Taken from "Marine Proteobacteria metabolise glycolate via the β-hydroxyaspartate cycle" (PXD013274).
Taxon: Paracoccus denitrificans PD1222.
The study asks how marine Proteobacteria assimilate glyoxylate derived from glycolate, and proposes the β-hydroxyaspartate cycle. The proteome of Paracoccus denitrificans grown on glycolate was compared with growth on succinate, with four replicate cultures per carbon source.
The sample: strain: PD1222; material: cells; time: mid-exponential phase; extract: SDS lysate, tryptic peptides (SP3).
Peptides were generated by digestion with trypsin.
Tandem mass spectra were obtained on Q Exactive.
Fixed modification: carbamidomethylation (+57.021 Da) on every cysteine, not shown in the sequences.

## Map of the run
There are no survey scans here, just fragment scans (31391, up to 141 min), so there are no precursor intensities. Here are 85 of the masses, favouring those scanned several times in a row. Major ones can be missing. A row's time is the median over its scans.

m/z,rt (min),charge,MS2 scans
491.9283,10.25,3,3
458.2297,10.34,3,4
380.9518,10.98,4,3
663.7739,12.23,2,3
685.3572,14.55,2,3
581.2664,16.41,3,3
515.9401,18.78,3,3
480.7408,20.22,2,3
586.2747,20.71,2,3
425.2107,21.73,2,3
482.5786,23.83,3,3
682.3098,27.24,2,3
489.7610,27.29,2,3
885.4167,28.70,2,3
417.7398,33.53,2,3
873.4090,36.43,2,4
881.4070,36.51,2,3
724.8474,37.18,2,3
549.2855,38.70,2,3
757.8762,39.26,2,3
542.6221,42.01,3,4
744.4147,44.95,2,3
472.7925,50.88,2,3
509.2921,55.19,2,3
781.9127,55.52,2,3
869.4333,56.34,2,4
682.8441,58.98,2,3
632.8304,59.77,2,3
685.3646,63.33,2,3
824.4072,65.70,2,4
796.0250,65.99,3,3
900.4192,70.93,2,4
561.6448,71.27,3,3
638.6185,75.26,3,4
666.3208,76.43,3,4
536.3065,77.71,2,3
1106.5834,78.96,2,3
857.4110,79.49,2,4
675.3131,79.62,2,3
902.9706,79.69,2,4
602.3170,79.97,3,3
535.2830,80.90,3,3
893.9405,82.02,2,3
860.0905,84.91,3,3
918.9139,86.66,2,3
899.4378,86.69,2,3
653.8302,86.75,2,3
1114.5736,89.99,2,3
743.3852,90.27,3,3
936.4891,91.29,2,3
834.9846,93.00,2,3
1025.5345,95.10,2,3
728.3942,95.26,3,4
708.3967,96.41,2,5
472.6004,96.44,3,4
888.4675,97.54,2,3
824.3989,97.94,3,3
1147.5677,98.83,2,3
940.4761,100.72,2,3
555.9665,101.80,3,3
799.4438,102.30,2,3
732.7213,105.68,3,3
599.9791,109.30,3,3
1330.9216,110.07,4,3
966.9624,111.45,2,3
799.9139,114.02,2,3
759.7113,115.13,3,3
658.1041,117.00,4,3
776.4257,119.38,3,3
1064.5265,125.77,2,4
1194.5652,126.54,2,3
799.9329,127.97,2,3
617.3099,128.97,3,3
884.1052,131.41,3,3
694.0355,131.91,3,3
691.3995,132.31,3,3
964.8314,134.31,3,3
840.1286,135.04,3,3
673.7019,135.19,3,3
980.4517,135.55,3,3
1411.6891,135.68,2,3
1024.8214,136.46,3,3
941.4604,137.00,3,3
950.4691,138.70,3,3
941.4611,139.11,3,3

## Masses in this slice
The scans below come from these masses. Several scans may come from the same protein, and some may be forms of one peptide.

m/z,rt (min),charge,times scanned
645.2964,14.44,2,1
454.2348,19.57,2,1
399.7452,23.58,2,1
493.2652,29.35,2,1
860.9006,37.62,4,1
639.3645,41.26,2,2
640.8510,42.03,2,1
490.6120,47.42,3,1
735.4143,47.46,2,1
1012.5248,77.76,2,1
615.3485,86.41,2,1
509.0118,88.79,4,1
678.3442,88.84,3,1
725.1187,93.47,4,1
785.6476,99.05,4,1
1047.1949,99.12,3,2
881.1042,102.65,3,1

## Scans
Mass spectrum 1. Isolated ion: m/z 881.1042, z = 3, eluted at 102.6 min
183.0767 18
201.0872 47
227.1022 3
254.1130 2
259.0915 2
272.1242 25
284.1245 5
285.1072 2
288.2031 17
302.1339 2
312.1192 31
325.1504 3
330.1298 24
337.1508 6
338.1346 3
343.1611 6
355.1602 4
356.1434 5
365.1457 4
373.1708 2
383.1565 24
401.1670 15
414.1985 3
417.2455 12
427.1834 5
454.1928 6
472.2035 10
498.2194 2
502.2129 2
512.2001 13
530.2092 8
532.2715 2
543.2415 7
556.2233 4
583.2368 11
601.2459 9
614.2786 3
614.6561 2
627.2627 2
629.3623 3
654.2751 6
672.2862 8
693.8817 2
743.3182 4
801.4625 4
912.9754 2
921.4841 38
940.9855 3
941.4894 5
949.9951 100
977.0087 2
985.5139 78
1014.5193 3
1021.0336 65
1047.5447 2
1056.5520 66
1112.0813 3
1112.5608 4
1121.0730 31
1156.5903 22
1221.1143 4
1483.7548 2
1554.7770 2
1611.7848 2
Peptide call: EAEAEAAAGPTQEELLTEIRDELR [almost certain]
Protein: Large-conductance mechanosensitive channel (mscL, A1B4B3)
Peak labels: 183.0767 b2-H2O, 201.0872 b2, 254.1130 internal-AEA-H2O, 259.0915 internal-EE, 272.1242 internal-AEA, 288.2031 y2, 302.1339 a3, 312.1192 b3-H2O, 330.1298 b3, 343.1611 internal-AEAA, 373.1708 a4, 383.1565 b4-H2O, 401.1670 b4, 417.2455 y3, 502.2129 a5, 512.2001 b5-H2O, 530.2092 b5, 532.2715 y4, 583.2368 b6-H2O, 601.2459 b6, 629.3623 y10²⁺, 654.2751 b7-H2O, 672.2862 b7, 693.8817 y11²⁺, 743.3182 b8, 801.4625 y6, 912.9754 y15-NH3²⁺, 921.4841 y15²⁺, 940.9855 y16-H2O²⁺, 941.4894 y16-NH3²⁺, 949.9951 y16²⁺, 977.0087 y17-NH3²⁺, 985.5139 y17²⁺, 1014.5193 y8-NH3, 1021.0336 y18²⁺, 1047.5447 y19-H2O²⁺, 1056.5520 y19²⁺, 1112.5608 y20-NH3²⁺, 1121.0730 y20²⁺, 1156.5903 y21²⁺, 1221.1143 y22²⁺

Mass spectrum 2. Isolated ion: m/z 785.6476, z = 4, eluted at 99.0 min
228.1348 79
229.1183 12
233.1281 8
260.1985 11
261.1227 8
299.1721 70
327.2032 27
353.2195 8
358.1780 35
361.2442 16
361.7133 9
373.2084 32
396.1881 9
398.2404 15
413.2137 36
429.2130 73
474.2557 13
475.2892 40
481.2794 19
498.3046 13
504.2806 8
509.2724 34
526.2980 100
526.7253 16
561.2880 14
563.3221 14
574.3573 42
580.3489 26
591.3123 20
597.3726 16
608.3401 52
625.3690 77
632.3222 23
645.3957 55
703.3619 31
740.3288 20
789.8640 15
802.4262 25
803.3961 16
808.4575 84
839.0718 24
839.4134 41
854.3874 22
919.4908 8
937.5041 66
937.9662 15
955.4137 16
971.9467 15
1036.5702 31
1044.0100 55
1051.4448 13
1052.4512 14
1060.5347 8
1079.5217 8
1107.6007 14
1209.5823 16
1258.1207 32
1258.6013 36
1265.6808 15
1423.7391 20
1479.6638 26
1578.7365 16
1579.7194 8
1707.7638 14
Peptide call: NIANLVPPYAPDGEQHGTSAAVEYAVNTLK [almost certain]
Protein: Carbonic anhydrase (Pden_2705, A1B5J5)
Peak labels: 228.1348 b2, 229.1183 internal-VE, 233.1281 internal-PY-CO, 260.1985 y2, 261.1227 internal-PY, 299.1721 b3, 327.2032 internal-NLV, 358.1780 internal-PPY, 361.2442 y3, 396.1881 b4-NH3, 398.2404 internal-ANLV, 413.2137 b4, 429.2130 internal-PPYA, 475.2892 y4, 498.3046 a5, 509.2724 b5-NH3, 526.2980 b5, 574.3573 y5, 597.3726 a6, 608.3401 b6-NH3, 625.3690 b6, 645.3957 y6, 703.3619 y14-H2O²⁺, 808.4575 y7, 839.0718 y24³⁺, 839.4134 y24³⁺ 13C, 919.4908 y8-H2O, 937.5041 y8, 937.9662 b18²⁺, 1036.5702 y9, 1044.0100 y20²⁺, 1079.5217 y21²⁺, 1107.6007 y10, 1209.5823 y23²⁺, 1258.1207 y24²⁺, 1265.6808 y12, 1423.7391 y14

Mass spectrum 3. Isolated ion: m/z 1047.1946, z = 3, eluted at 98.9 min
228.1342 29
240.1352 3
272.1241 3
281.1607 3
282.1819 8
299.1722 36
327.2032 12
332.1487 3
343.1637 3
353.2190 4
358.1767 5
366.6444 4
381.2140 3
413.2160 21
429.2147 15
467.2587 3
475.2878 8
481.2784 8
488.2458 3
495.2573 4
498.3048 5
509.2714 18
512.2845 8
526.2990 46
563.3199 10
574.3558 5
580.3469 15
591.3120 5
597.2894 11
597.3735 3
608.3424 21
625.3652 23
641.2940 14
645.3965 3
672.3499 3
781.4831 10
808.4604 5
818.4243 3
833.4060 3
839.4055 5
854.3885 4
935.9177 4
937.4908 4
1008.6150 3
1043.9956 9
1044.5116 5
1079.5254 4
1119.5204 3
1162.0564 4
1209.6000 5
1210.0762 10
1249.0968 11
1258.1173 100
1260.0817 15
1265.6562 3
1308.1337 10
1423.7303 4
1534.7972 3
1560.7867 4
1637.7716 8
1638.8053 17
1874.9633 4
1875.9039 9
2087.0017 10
The same neutral mass as scan 2, at another charge and at about the same time. Recurring here: that scan's y6, y7, y8, y14, y20²⁺, y21²⁺, y23²⁺ and y24²⁺.
Peptide call: NIANLVPPYAPDGEQHGTSAAVEYAVNTLK [almost certain]
Protein: Carbonic anhydrase (Pden_2705, A1B5J5)
Peak labels: 228.1342 b2, 281.1607 b3-H2O, 299.1722 b3, 327.2032 internal-NLV, 358.1767 internal-PPY, 413.2160 b4, 429.2147 internal-PPYA, 475.2878 y4, 498.3048 a5, 509.2714 b5-NH3, 526.2990 b5, 574.3558 y5, 597.3735 a6, 608.3424 b6-NH3, 625.3652 b6, 641.2940 internal-PPYAPD, 645.3965 y6, 808.4604 y7, 937.4908 y8, 1043.9956 y20²⁺, 1079.5254 y21²⁺, 1209.6000 y23²⁺, 1249.0968 y24-H2O²⁺, 1258.1173 y24²⁺, 1265.6562 b12, 1423.7303 y14, 1560.7867 y15, 2087.0017 y20

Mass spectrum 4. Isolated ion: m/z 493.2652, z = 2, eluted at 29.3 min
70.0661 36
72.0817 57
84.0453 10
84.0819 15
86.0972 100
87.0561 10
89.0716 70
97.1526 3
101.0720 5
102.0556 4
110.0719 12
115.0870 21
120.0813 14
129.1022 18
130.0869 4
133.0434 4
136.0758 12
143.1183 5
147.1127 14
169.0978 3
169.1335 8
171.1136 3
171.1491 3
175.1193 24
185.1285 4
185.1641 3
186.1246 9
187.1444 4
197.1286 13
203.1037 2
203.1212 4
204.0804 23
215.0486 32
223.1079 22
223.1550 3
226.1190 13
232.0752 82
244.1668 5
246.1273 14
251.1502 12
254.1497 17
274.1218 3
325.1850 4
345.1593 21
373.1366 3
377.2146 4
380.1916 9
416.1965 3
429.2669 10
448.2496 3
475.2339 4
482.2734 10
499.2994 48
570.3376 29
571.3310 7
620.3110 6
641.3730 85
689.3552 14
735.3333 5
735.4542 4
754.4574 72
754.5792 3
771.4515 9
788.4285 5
Peptide call: ACLAAPQVR [almost certain]
Protein: Transcriptional regulator, AsnC family (Pden_3626, A1B849)
Peak labels: 70.0661 Imm-P, 72.0817 Imm-V, 84.0453 Imm-Q-NH3, 86.0972 Imm-L/I, 101.0720 Imm-Q, 133.0434 Imm-C(cam), 169.0978 internal-AP, 175.1193 y1, 185.1285 internal-LA, 204.0804 a2, 226.1190 internal-PQ, 232.0752 b2, 246.1273 internal-CL-CO, 274.1218 internal-CL, 325.1850 internal-PQV, 345.1593 b3, 416.1965 b4, 482.2734 y4-NH3, 499.2994 y4, 570.3376 y5, 641.3730 y6, 754.4574 y7

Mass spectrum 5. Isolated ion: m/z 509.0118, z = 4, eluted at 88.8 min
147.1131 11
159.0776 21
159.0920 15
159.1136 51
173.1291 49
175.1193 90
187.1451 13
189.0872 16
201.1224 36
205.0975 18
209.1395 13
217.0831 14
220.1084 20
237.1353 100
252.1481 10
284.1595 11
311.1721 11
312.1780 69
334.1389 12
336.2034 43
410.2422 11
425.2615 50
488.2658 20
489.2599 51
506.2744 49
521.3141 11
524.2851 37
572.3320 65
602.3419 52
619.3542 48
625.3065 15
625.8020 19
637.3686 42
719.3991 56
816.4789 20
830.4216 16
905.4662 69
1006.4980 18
Peptide call: VHVTSIFGADTGEFFIHR [almost certain]
Protein: Carbonic anhydrase (Pden_2705, A1B5J5)
Peak labels: 159.0776 internal-TG, 173.1291 internal-VT-CO, 175.1193 y1, 189.0872 internal-TS, 201.1224 internal-VT, 205.0975 internal-FG, 209.1395 a2, 217.0831 internal-DT, 237.1353 b2, 312.1780 y2, 334.1389 internal-GEF, 336.2034 b3, 425.2615 y3, 506.2744 b5-H2O, 524.2851 b5, 572.3320 y4, 619.3542 b6-H2O, 625.3065 y11²⁺, 637.3686 b6, 719.3991 y5, 905.4662 y7

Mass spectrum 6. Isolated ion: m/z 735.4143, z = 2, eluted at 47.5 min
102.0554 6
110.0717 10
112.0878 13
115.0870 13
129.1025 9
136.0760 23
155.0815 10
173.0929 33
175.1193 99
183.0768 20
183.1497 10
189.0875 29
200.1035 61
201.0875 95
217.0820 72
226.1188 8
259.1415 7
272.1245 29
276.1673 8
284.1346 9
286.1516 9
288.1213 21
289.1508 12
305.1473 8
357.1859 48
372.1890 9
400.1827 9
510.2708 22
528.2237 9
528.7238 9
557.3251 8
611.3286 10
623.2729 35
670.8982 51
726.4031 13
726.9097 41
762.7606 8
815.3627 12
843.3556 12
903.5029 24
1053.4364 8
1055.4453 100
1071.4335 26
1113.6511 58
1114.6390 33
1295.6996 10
Peptide call: EARPLPQYLVQR [highly likely]
Protein: Carbonic anhydrase (Pden_2705, A1B5J5)
Peak labels: 102.0554 a1, 112.0878 Imm-R-NH3, 136.0760 Imm-Y, 173.0929 a2, 175.1193 y1, 183.0768 b2-H2O, 201.0875 b2, 226.1188 internal-PQ, 286.1516 y2-NH3, 357.1859 b3, 557.3251 y9²⁺, 670.8982 y11²⁺, 726.4031 precursor-H2O²⁺, 726.9097 precursor-NH3²⁺, 903.5029 y7, 1113.6511 y9, 1295.6996 b11

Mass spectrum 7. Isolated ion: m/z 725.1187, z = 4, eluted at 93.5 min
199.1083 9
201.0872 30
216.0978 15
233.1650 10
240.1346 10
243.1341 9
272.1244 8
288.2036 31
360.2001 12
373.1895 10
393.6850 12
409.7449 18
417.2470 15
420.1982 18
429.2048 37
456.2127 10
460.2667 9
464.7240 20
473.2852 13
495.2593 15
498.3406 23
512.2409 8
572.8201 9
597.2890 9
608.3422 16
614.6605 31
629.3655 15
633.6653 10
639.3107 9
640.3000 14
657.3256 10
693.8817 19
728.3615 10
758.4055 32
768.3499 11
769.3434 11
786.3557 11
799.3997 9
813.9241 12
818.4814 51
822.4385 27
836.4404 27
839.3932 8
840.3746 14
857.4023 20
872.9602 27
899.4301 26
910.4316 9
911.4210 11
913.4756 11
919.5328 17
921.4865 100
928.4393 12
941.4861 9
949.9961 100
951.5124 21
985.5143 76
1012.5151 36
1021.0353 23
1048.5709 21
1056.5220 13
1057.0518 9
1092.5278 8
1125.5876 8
Against scan 1, the neutral mass is about 256.15 Da heavier. The peaks in common include that scan's y2, y3, y10²⁺, y11²⁺, y15²⁺, y16²⁺, y17²⁺ and y18²⁺. Shifted by that mass: that scan's b4 to 657.3256 (b6 here), b6 to 857.4023 (b8 here), b7 to 928.4393 (b9 here).
Peptide call: QKEAEAEAAAGPTQEELLTEIRDELR [almost certain]
Protein: Large-conductance mechanosensitive channel (mscL, A1B4B3)
Peak labels: 199.1083 internal-PT, 201.0872 internal-EA, 240.1346 b2-NH3, 243.1341 internal-EL, 272.1244 internal-AEA, 288.2036 y2, 393.6850 b7²⁺, 417.2470 y3, 420.1982 b8-H2O²⁺, 429.2048 b8²⁺, 456.2127 b9-NH3²⁺, 464.7240 b9²⁺, 572.8201 y9²⁺, 614.6605 y15³⁺, 629.3655 y10²⁺, 633.6653 y16³⁺, 639.3107 b6-H2O, 640.3000 b6-NH3, 657.3256 b6, 693.8817 y11²⁺, 758.4055 y12²⁺, 768.3499 b7-H2O, 769.3434 b7-NH3, 813.9241 y13-NH3²⁺, 822.4385 y13²⁺, 839.3932 b8-H2O, 840.3746 b8-NH3, 857.4023 b8, 872.9602 y14²⁺, 910.4316 b9-H2O, 911.4210 b9-NH3, 913.4756 y7-NH3, 921.4865 y15²⁺, 928.4393 b9, 941.4861 y16-NH3²⁺, 949.9961 y16²⁺, 985.5143 y17²⁺, 1012.5151 y18-NH3²⁺, 1021.0353 y18²⁺

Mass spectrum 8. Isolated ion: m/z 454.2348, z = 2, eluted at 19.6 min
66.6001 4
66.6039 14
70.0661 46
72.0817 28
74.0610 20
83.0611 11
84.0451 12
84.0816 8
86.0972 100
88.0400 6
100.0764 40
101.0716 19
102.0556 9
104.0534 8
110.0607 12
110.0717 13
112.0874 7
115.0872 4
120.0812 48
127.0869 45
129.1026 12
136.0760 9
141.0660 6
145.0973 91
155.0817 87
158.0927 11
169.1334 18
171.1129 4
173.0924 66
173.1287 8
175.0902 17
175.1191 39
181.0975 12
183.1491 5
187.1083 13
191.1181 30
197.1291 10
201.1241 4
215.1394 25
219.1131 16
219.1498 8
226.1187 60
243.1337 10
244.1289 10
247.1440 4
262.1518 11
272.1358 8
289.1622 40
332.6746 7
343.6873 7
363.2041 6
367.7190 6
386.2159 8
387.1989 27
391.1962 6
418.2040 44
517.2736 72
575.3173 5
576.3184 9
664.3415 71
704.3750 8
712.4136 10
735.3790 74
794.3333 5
Peptide call: ATAFVENR [almost certain]
Protein: Carbonic anhydrase (Pden_2705, A1B5J5)
Peak labels: 72.0817 Imm-V, 74.0610 Imm-T, 84.0451 Imm-E-H2O, 102.0556 Imm-E, 112.0874 Imm-R-NH3, 120.0812 Imm-F, 145.0973 a2, 155.0817 b2-H2O, 158.0927 y1-NH3, 173.0924 b2, 175.1191 y1, 191.1181 internal-AF-CO, 219.1131 internal-AF, 219.1498 internal-FV-CO, 226.1187 b3-H2O, 244.1289 b3, 247.1440 internal-FV, 272.1358 y2-NH3, 289.1622 y2, 332.6746 y5²⁺, 363.2041 a4, 391.1962 b4, 418.2040 y3, 517.2736 y4, 664.3415 y5, 735.3790 y6

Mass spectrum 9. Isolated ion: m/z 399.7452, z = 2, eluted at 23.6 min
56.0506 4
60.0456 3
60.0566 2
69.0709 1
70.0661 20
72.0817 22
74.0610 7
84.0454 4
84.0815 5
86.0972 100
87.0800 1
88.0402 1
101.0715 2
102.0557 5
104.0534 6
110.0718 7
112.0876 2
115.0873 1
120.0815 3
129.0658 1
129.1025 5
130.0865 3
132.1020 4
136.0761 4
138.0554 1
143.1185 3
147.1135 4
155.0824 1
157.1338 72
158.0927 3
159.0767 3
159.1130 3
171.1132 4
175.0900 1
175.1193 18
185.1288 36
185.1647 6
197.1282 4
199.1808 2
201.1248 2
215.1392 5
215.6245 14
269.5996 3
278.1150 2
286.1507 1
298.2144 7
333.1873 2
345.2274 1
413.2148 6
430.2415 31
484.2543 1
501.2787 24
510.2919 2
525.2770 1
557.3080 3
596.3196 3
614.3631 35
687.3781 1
Peptide call: AIIAPSAR [almost certain]
Protein: Transcriptional regulator, AsnC family (Pden_3626, A1B849)
Peak labels: 60.0456 Imm-S, 70.0661 Imm-P, 86.0972 Imm-L/I, 112.0876 Imm-R-NH3, 157.1338 a2, 158.0927 y1-NH3, 159.0767 internal-SA, 175.1193 y1, 185.1288 b2, 215.6245 y4²⁺, 298.2144 b3, 333.1873 y3, 413.2148 y4-NH3, 430.2415 y4, 484.2543 y5-NH3, 501.2787 y5, 614.3631 y6

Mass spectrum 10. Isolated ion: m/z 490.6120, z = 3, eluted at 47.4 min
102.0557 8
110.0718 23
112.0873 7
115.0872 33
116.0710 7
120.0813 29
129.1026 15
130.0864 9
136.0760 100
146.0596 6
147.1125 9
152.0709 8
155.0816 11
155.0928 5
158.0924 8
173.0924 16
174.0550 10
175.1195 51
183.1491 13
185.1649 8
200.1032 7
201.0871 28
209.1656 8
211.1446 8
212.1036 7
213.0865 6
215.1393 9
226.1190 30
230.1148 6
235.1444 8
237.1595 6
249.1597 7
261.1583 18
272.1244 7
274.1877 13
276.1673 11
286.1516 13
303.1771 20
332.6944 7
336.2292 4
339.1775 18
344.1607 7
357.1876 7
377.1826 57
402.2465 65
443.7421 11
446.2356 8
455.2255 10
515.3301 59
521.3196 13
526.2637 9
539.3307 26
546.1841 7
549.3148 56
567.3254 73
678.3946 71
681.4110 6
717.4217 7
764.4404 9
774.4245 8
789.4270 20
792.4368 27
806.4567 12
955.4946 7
The same neutral mass as scan 6, at another charge and at about the same time. The peaks in common include scan 6's b2, b3 and y1.
Peptide call: EARPLPQYLVQR [almost certain]
Protein: Carbonic anhydrase (Pden_2705, A1B5J5)
Peak labels: 102.0557 a1, 112.0873 Imm-R-NH3, 136.0760 Imm-Y, 158.0924 y1-NH3, 173.0924 a2, 175.1195 y1, 183.1491 internal-PL-CO, 201.0871 b2, 211.1446 internal-PL, 226.1190 internal-PQ, 286.1516 y2-NH3, 303.1771 y2, 332.6944 b6²⁺, 339.1775 b3-H2O, 357.1876 b3, 402.2465 y3, 443.7421 y7-NH3²⁺, 515.3301 y4, 539.3307 a5, 549.3148 b5-H2O, 567.3254 b5, 678.3946 y5, 764.4404 a7, 774.4245 b7-H2O, 789.4270 y6-NH3, 792.4368 b7, 806.4567 y6, 955.4946 b8

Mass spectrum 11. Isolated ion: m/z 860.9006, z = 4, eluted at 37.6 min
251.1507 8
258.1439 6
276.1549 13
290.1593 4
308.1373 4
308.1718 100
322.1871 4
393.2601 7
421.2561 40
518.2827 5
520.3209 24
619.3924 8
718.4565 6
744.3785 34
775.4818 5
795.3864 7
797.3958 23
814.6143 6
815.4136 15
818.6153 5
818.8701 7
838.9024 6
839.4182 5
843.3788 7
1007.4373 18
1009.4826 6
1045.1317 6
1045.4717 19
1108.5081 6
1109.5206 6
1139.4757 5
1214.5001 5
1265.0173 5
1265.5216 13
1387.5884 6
Peptide call: VAHIVVVGHTNCGGVQGCHAMCSGHAPELEEK [highly likely]
Protein: Carbonic anhydrase (Pden_2705, A1B5J5)
Peak labels: 251.1507 internal-HI, 258.1439 y2-H2O, 276.1549 y2, 290.1593 b3-H2O, 308.1718 b3, 322.1871 internal-AHI, 393.2601 a4, 421.2561 b4, 518.2827 y4, 520.3209 b5, 619.3924 b6, 718.4565 b7, 744.3785 y6, 775.4818 b8, 797.3958 y7-H2O, 815.4136 y7, 1007.4373 y28³⁺, 1009.4826 y9, 1045.1317 y29³⁺, 1045.4717 y29³⁺ 13C, 1214.5001 y22²⁺, 1265.0173 y23²⁺, 1265.5216 y23²⁺ 13C, 1387.5884 y12

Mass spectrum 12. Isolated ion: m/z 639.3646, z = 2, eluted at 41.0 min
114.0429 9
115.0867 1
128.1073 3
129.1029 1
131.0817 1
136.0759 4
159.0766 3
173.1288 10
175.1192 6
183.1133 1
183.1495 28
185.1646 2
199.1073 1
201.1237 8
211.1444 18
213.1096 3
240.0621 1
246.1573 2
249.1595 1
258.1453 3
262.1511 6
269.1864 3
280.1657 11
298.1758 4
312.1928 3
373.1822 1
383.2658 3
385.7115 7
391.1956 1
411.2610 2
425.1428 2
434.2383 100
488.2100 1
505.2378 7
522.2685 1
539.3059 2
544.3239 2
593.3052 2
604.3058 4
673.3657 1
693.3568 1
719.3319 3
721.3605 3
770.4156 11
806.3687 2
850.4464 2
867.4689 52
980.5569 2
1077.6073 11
Peptide call: VTPLPPEQQIR [almost certain]
Protein: Carbonic anhydrase (Pden_2705, A1B5J5)
Peak labels: 173.1288 a2, 175.1192 y1, 183.1133 b2-H2O, 183.1495 internal-PL-CO, 199.1073 internal-TP, 201.1237 b2, 211.1444 internal-PL, 280.1657 b3-H2O, 298.1758 b3, 312.1928 internal-TPL, 383.2658 a4, 385.7115 y6²⁺, 411.2610 b4, 434.2383 y7²⁺, 539.3059 y9²⁺, 544.3239 y4, 673.3657 y5, 693.3568 internal-PPEQQI, 770.4156 y6, 850.4464 y7-NH3, 867.4689 y7, 980.5569 y8, 1077.6073 y9

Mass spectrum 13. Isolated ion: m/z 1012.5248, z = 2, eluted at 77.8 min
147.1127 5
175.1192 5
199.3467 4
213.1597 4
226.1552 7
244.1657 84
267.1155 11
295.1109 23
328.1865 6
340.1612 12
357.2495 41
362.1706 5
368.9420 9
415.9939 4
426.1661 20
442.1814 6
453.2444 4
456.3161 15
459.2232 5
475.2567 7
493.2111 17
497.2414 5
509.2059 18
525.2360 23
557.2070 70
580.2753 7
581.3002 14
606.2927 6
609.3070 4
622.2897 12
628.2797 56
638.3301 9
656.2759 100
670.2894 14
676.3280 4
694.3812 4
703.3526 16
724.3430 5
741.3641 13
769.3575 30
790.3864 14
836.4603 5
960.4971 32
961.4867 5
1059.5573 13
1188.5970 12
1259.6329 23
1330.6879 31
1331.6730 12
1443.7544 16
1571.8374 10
Peptide call: IPNQQLAAEVGLSPSACLR [highly likely]
Protein: Transcriptional regulator, AsnC family (Pden_3626, A1B849)
Peak labels: 175.1192 y1, 340.1612 internal-PNQ, 453.2444 b4, 581.3002 b5, 606.2927 y5, 694.3812 b6, 703.3526 y6, 790.3864 y7, 836.4603 b8, 960.4971 y9, 1059.5573 y10, 1188.5970 y11, 1259.6329 y12, 1330.6879 y13, 1443.7544 y14, 1571.8374 y15

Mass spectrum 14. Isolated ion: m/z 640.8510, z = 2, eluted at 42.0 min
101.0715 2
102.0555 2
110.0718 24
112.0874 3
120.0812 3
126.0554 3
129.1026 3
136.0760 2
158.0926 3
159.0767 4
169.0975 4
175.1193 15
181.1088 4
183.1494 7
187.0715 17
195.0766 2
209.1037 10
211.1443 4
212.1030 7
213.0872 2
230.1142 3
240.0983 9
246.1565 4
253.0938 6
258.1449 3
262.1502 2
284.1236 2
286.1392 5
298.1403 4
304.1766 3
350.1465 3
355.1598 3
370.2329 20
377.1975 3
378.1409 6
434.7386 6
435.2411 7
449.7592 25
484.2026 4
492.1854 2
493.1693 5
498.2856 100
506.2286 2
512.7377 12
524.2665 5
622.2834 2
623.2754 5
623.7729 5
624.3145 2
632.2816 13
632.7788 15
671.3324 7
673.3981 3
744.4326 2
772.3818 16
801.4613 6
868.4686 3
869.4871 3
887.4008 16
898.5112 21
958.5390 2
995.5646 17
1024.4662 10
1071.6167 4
Peptide call: GEVPPGASLQVAR [almost certain]
Protein: Large-conductance mechanosensitive channel (mscL, A1B4B3)
Peak labels: 101.0715 Imm-Q, 102.0555 Imm-E, 112.0874 Imm-R-NH3, 158.0926 y1-NH3, 159.0767 a2, 175.1193 y1, 187.0715 b2, 246.1565 y2, 258.1449 a3, 286.1392 b3, 449.7592 y9²⁺, 498.2856 y10²⁺, 673.3981 y6, 744.4326 y7, 801.4613 y8, 898.5112 y9, 995.5646 y10
Another precursor seems to contribute: QEHDTFFMAR, charge 2, m/z 641.29; its peaks: 377.1975 y3, 524.2665 y4, 671.3324 y5, 772.3818 y6, 1024.4662 y8

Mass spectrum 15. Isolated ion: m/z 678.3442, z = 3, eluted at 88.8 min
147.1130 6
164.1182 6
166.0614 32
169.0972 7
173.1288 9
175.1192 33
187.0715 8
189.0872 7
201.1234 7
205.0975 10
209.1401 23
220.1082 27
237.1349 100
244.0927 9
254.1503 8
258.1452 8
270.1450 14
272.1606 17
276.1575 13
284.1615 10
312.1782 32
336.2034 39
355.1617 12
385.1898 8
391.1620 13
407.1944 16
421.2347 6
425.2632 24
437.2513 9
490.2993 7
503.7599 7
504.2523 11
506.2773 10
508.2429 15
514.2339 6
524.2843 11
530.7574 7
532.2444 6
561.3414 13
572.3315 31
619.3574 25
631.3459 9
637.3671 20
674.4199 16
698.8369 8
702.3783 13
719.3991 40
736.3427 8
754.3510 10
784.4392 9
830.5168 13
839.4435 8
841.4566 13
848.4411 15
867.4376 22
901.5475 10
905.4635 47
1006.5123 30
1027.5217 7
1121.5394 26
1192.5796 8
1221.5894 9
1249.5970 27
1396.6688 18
The same neutral mass as scan 5, at another charge and at about the same time. Shared peaks include scan 5's b5, b6, y1, y2, y3, y4, y5 and y7.
Peptide call: VHVTSIFGADTGEFFIHR [almost certain]
Protein: Carbonic anhydrase (Pden_2705, A1B5J5)
Peak labels: 173.1288 internal-VT-CO, 175.1192 y1, 187.0715 internal-AD, 189.0872 internal-TS, 201.1234 internal-VT, 205.0975 internal-FG, 209.1401 a2, 237.1349 b2, 244.0927 internal-GAD, 312.1782 y2, 336.2034 b3, 391.1620 internal-FGAD, 421.2347 b8²⁺, 425.2632 y3, 437.2513 b4, 503.7599 y8²⁺, 506.2773 b5-H2O, 524.2843 b5, 572.3315 y4, 619.3574 b6-H2O, 637.3671 b6, 698.8369 y12²⁺, 702.3783 y5-NH3, 719.3991 y5, 784.4392 b7, 841.4566 b8, 848.4411 y6, 905.4635 y7, 1006.5123 y8, 1027.5217 b10, 1121.5394 y9, 1192.5796 y10, 1249.5970 y11, 1396.6688 y12

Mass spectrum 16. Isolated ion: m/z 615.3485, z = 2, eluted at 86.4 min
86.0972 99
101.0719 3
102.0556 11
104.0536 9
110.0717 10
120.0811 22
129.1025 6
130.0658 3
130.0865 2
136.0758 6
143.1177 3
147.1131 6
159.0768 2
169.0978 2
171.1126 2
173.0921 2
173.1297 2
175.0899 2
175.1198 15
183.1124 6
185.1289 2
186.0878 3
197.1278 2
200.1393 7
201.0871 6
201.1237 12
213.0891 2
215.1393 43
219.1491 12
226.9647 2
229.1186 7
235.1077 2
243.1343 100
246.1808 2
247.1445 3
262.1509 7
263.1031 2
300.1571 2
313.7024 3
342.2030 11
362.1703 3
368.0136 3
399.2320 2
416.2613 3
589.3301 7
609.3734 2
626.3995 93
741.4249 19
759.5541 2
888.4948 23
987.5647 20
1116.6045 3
Peptide call: IEVFDPILQR [almost certain]
Protein: Uncharacterized protein (Pden_0517, A1AZD5)
Peak labels: 86.0972 Imm-L/I, 101.0719 Imm-Q, 102.0556 Imm-E, 120.0811 Imm-F, 175.1198 y1, 201.1237 internal-EV-CO, 213.0891 internal-DP, 215.1393 a2, 219.1491 internal-VF-CO, 229.1186 internal-EV, 235.1077 internal-FD-CO, 243.1343 b2, 247.1445 internal-VF, 263.1031 internal-FD, 313.7024 y5²⁺, 342.2030 b3, 362.1703 internal-VFD, 399.2320 y3-NH3, 416.2613 y3, 609.3734 y5-NH3, 626.3995 y5, 741.4249 y6, 888.4948 y7, 987.5647 y8, 1116.6045 y9

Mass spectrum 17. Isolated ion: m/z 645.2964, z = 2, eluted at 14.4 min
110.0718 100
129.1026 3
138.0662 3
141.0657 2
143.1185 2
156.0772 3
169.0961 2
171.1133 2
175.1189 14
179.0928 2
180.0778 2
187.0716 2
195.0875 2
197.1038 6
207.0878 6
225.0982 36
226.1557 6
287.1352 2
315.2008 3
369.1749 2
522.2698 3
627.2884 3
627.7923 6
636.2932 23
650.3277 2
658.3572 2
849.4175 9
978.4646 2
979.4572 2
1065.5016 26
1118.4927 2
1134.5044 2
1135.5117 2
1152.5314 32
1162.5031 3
Peptide call: HSSEAQQAFER [almost certain]
Protein: Transcriptional regulator, AsnC family (Pden_3626, A1B849)
Peak labels: 110.0718 Imm-H, 175.1189 y1, 197.1038 a2, 207.0878 b2-H2O, 225.0982 b2, 287.1352 y2-NH3, 522.2698 y4, 636.2932 precursor-H2O²⁺, 650.3277 y5, 849.4175 y7, 978.4646 y8, 1065.5016 y9, 1134.5044 y10-H2O, 1135.5117 y10-NH3, 1152.5314 y10

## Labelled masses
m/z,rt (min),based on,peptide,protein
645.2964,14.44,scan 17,HSSEAQQAFER,"Transcriptional regulator, AsnC family (A1B849)"
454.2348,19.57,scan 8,ATAFVENR,Carbonic anhydrase (A1B5J5)
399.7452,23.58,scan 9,AIIAPSAR,"Transcriptional regulator, AsnC family (A1B849)"
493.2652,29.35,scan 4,ACLAAPQVR,"Transcriptional regulator, AsnC family (A1B849)"
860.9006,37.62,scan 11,VAHIVVVGHTNCGGVQGCHAMCSGHAPELEEK,Carbonic anhydrase (A1B5J5)
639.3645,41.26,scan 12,VTPLPPEQQIR,Carbonic anhydrase (A1B5J5)
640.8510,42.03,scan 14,GEVPPGASLQVAR,mscL
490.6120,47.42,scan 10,EARPLPQYLVQR,Carbonic anhydrase (A1B5J5)
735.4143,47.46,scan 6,EARPLPQYLVQR,Carbonic anhydrase (A1B5J5)
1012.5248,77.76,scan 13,IPNQQLAAEVGLSPSACLR,"Transcriptional regulator, AsnC family (A1B849)"
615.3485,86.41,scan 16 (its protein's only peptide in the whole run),IEVFDPILQR,Uncharacterized protein (A1AZD5) (rests on one peptide)
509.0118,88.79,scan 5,VHVTSIFGADTGEFFIHR,Carbonic anhydrase (A1B5J5)
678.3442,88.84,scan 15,VHVTSIFGADTGEFFIHR,Carbonic anhydrase (A1B5J5)
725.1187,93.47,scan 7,QKEAEAEAAAGPTQEELLTEIRDELR,mscL
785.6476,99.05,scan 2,NIANLVPPYAPDGEQHGTSAAVEYAVNTLK,Carbonic anhydrase (A1B5J5)
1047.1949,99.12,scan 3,NIANLVPPYAPDGEQHGTSAAVEYAVNTLK,Carbonic anhydrase (A1B5J5)
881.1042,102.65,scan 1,EAEAEAAAGPTQEELLTEIRDELR,mscL

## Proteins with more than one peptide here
- Scans 1, 7 and 14: 3 peptides of Large-conductance mechanosensitive channel (mscL, A1B4B3). These scans cover residues 61-73 and 116-141 of its 145 residues.
- Scans 2, 3, 5, 6, 8, 10, 11, 12 and 15: 6 peptides of Carbonic anhydrase (Pden_2705, A1B5J5). These scans cover residues 3-14, 20-27, 52-131 and 149-159 of its 216 residues.
- Scans 4, 9, 13 and 17: 4 peptides of Transcriptional regulator, AsnC family (Pden_3626, A1B849). These scans cover residues 43-61, 77-84 and 99-118 of its 172 residues.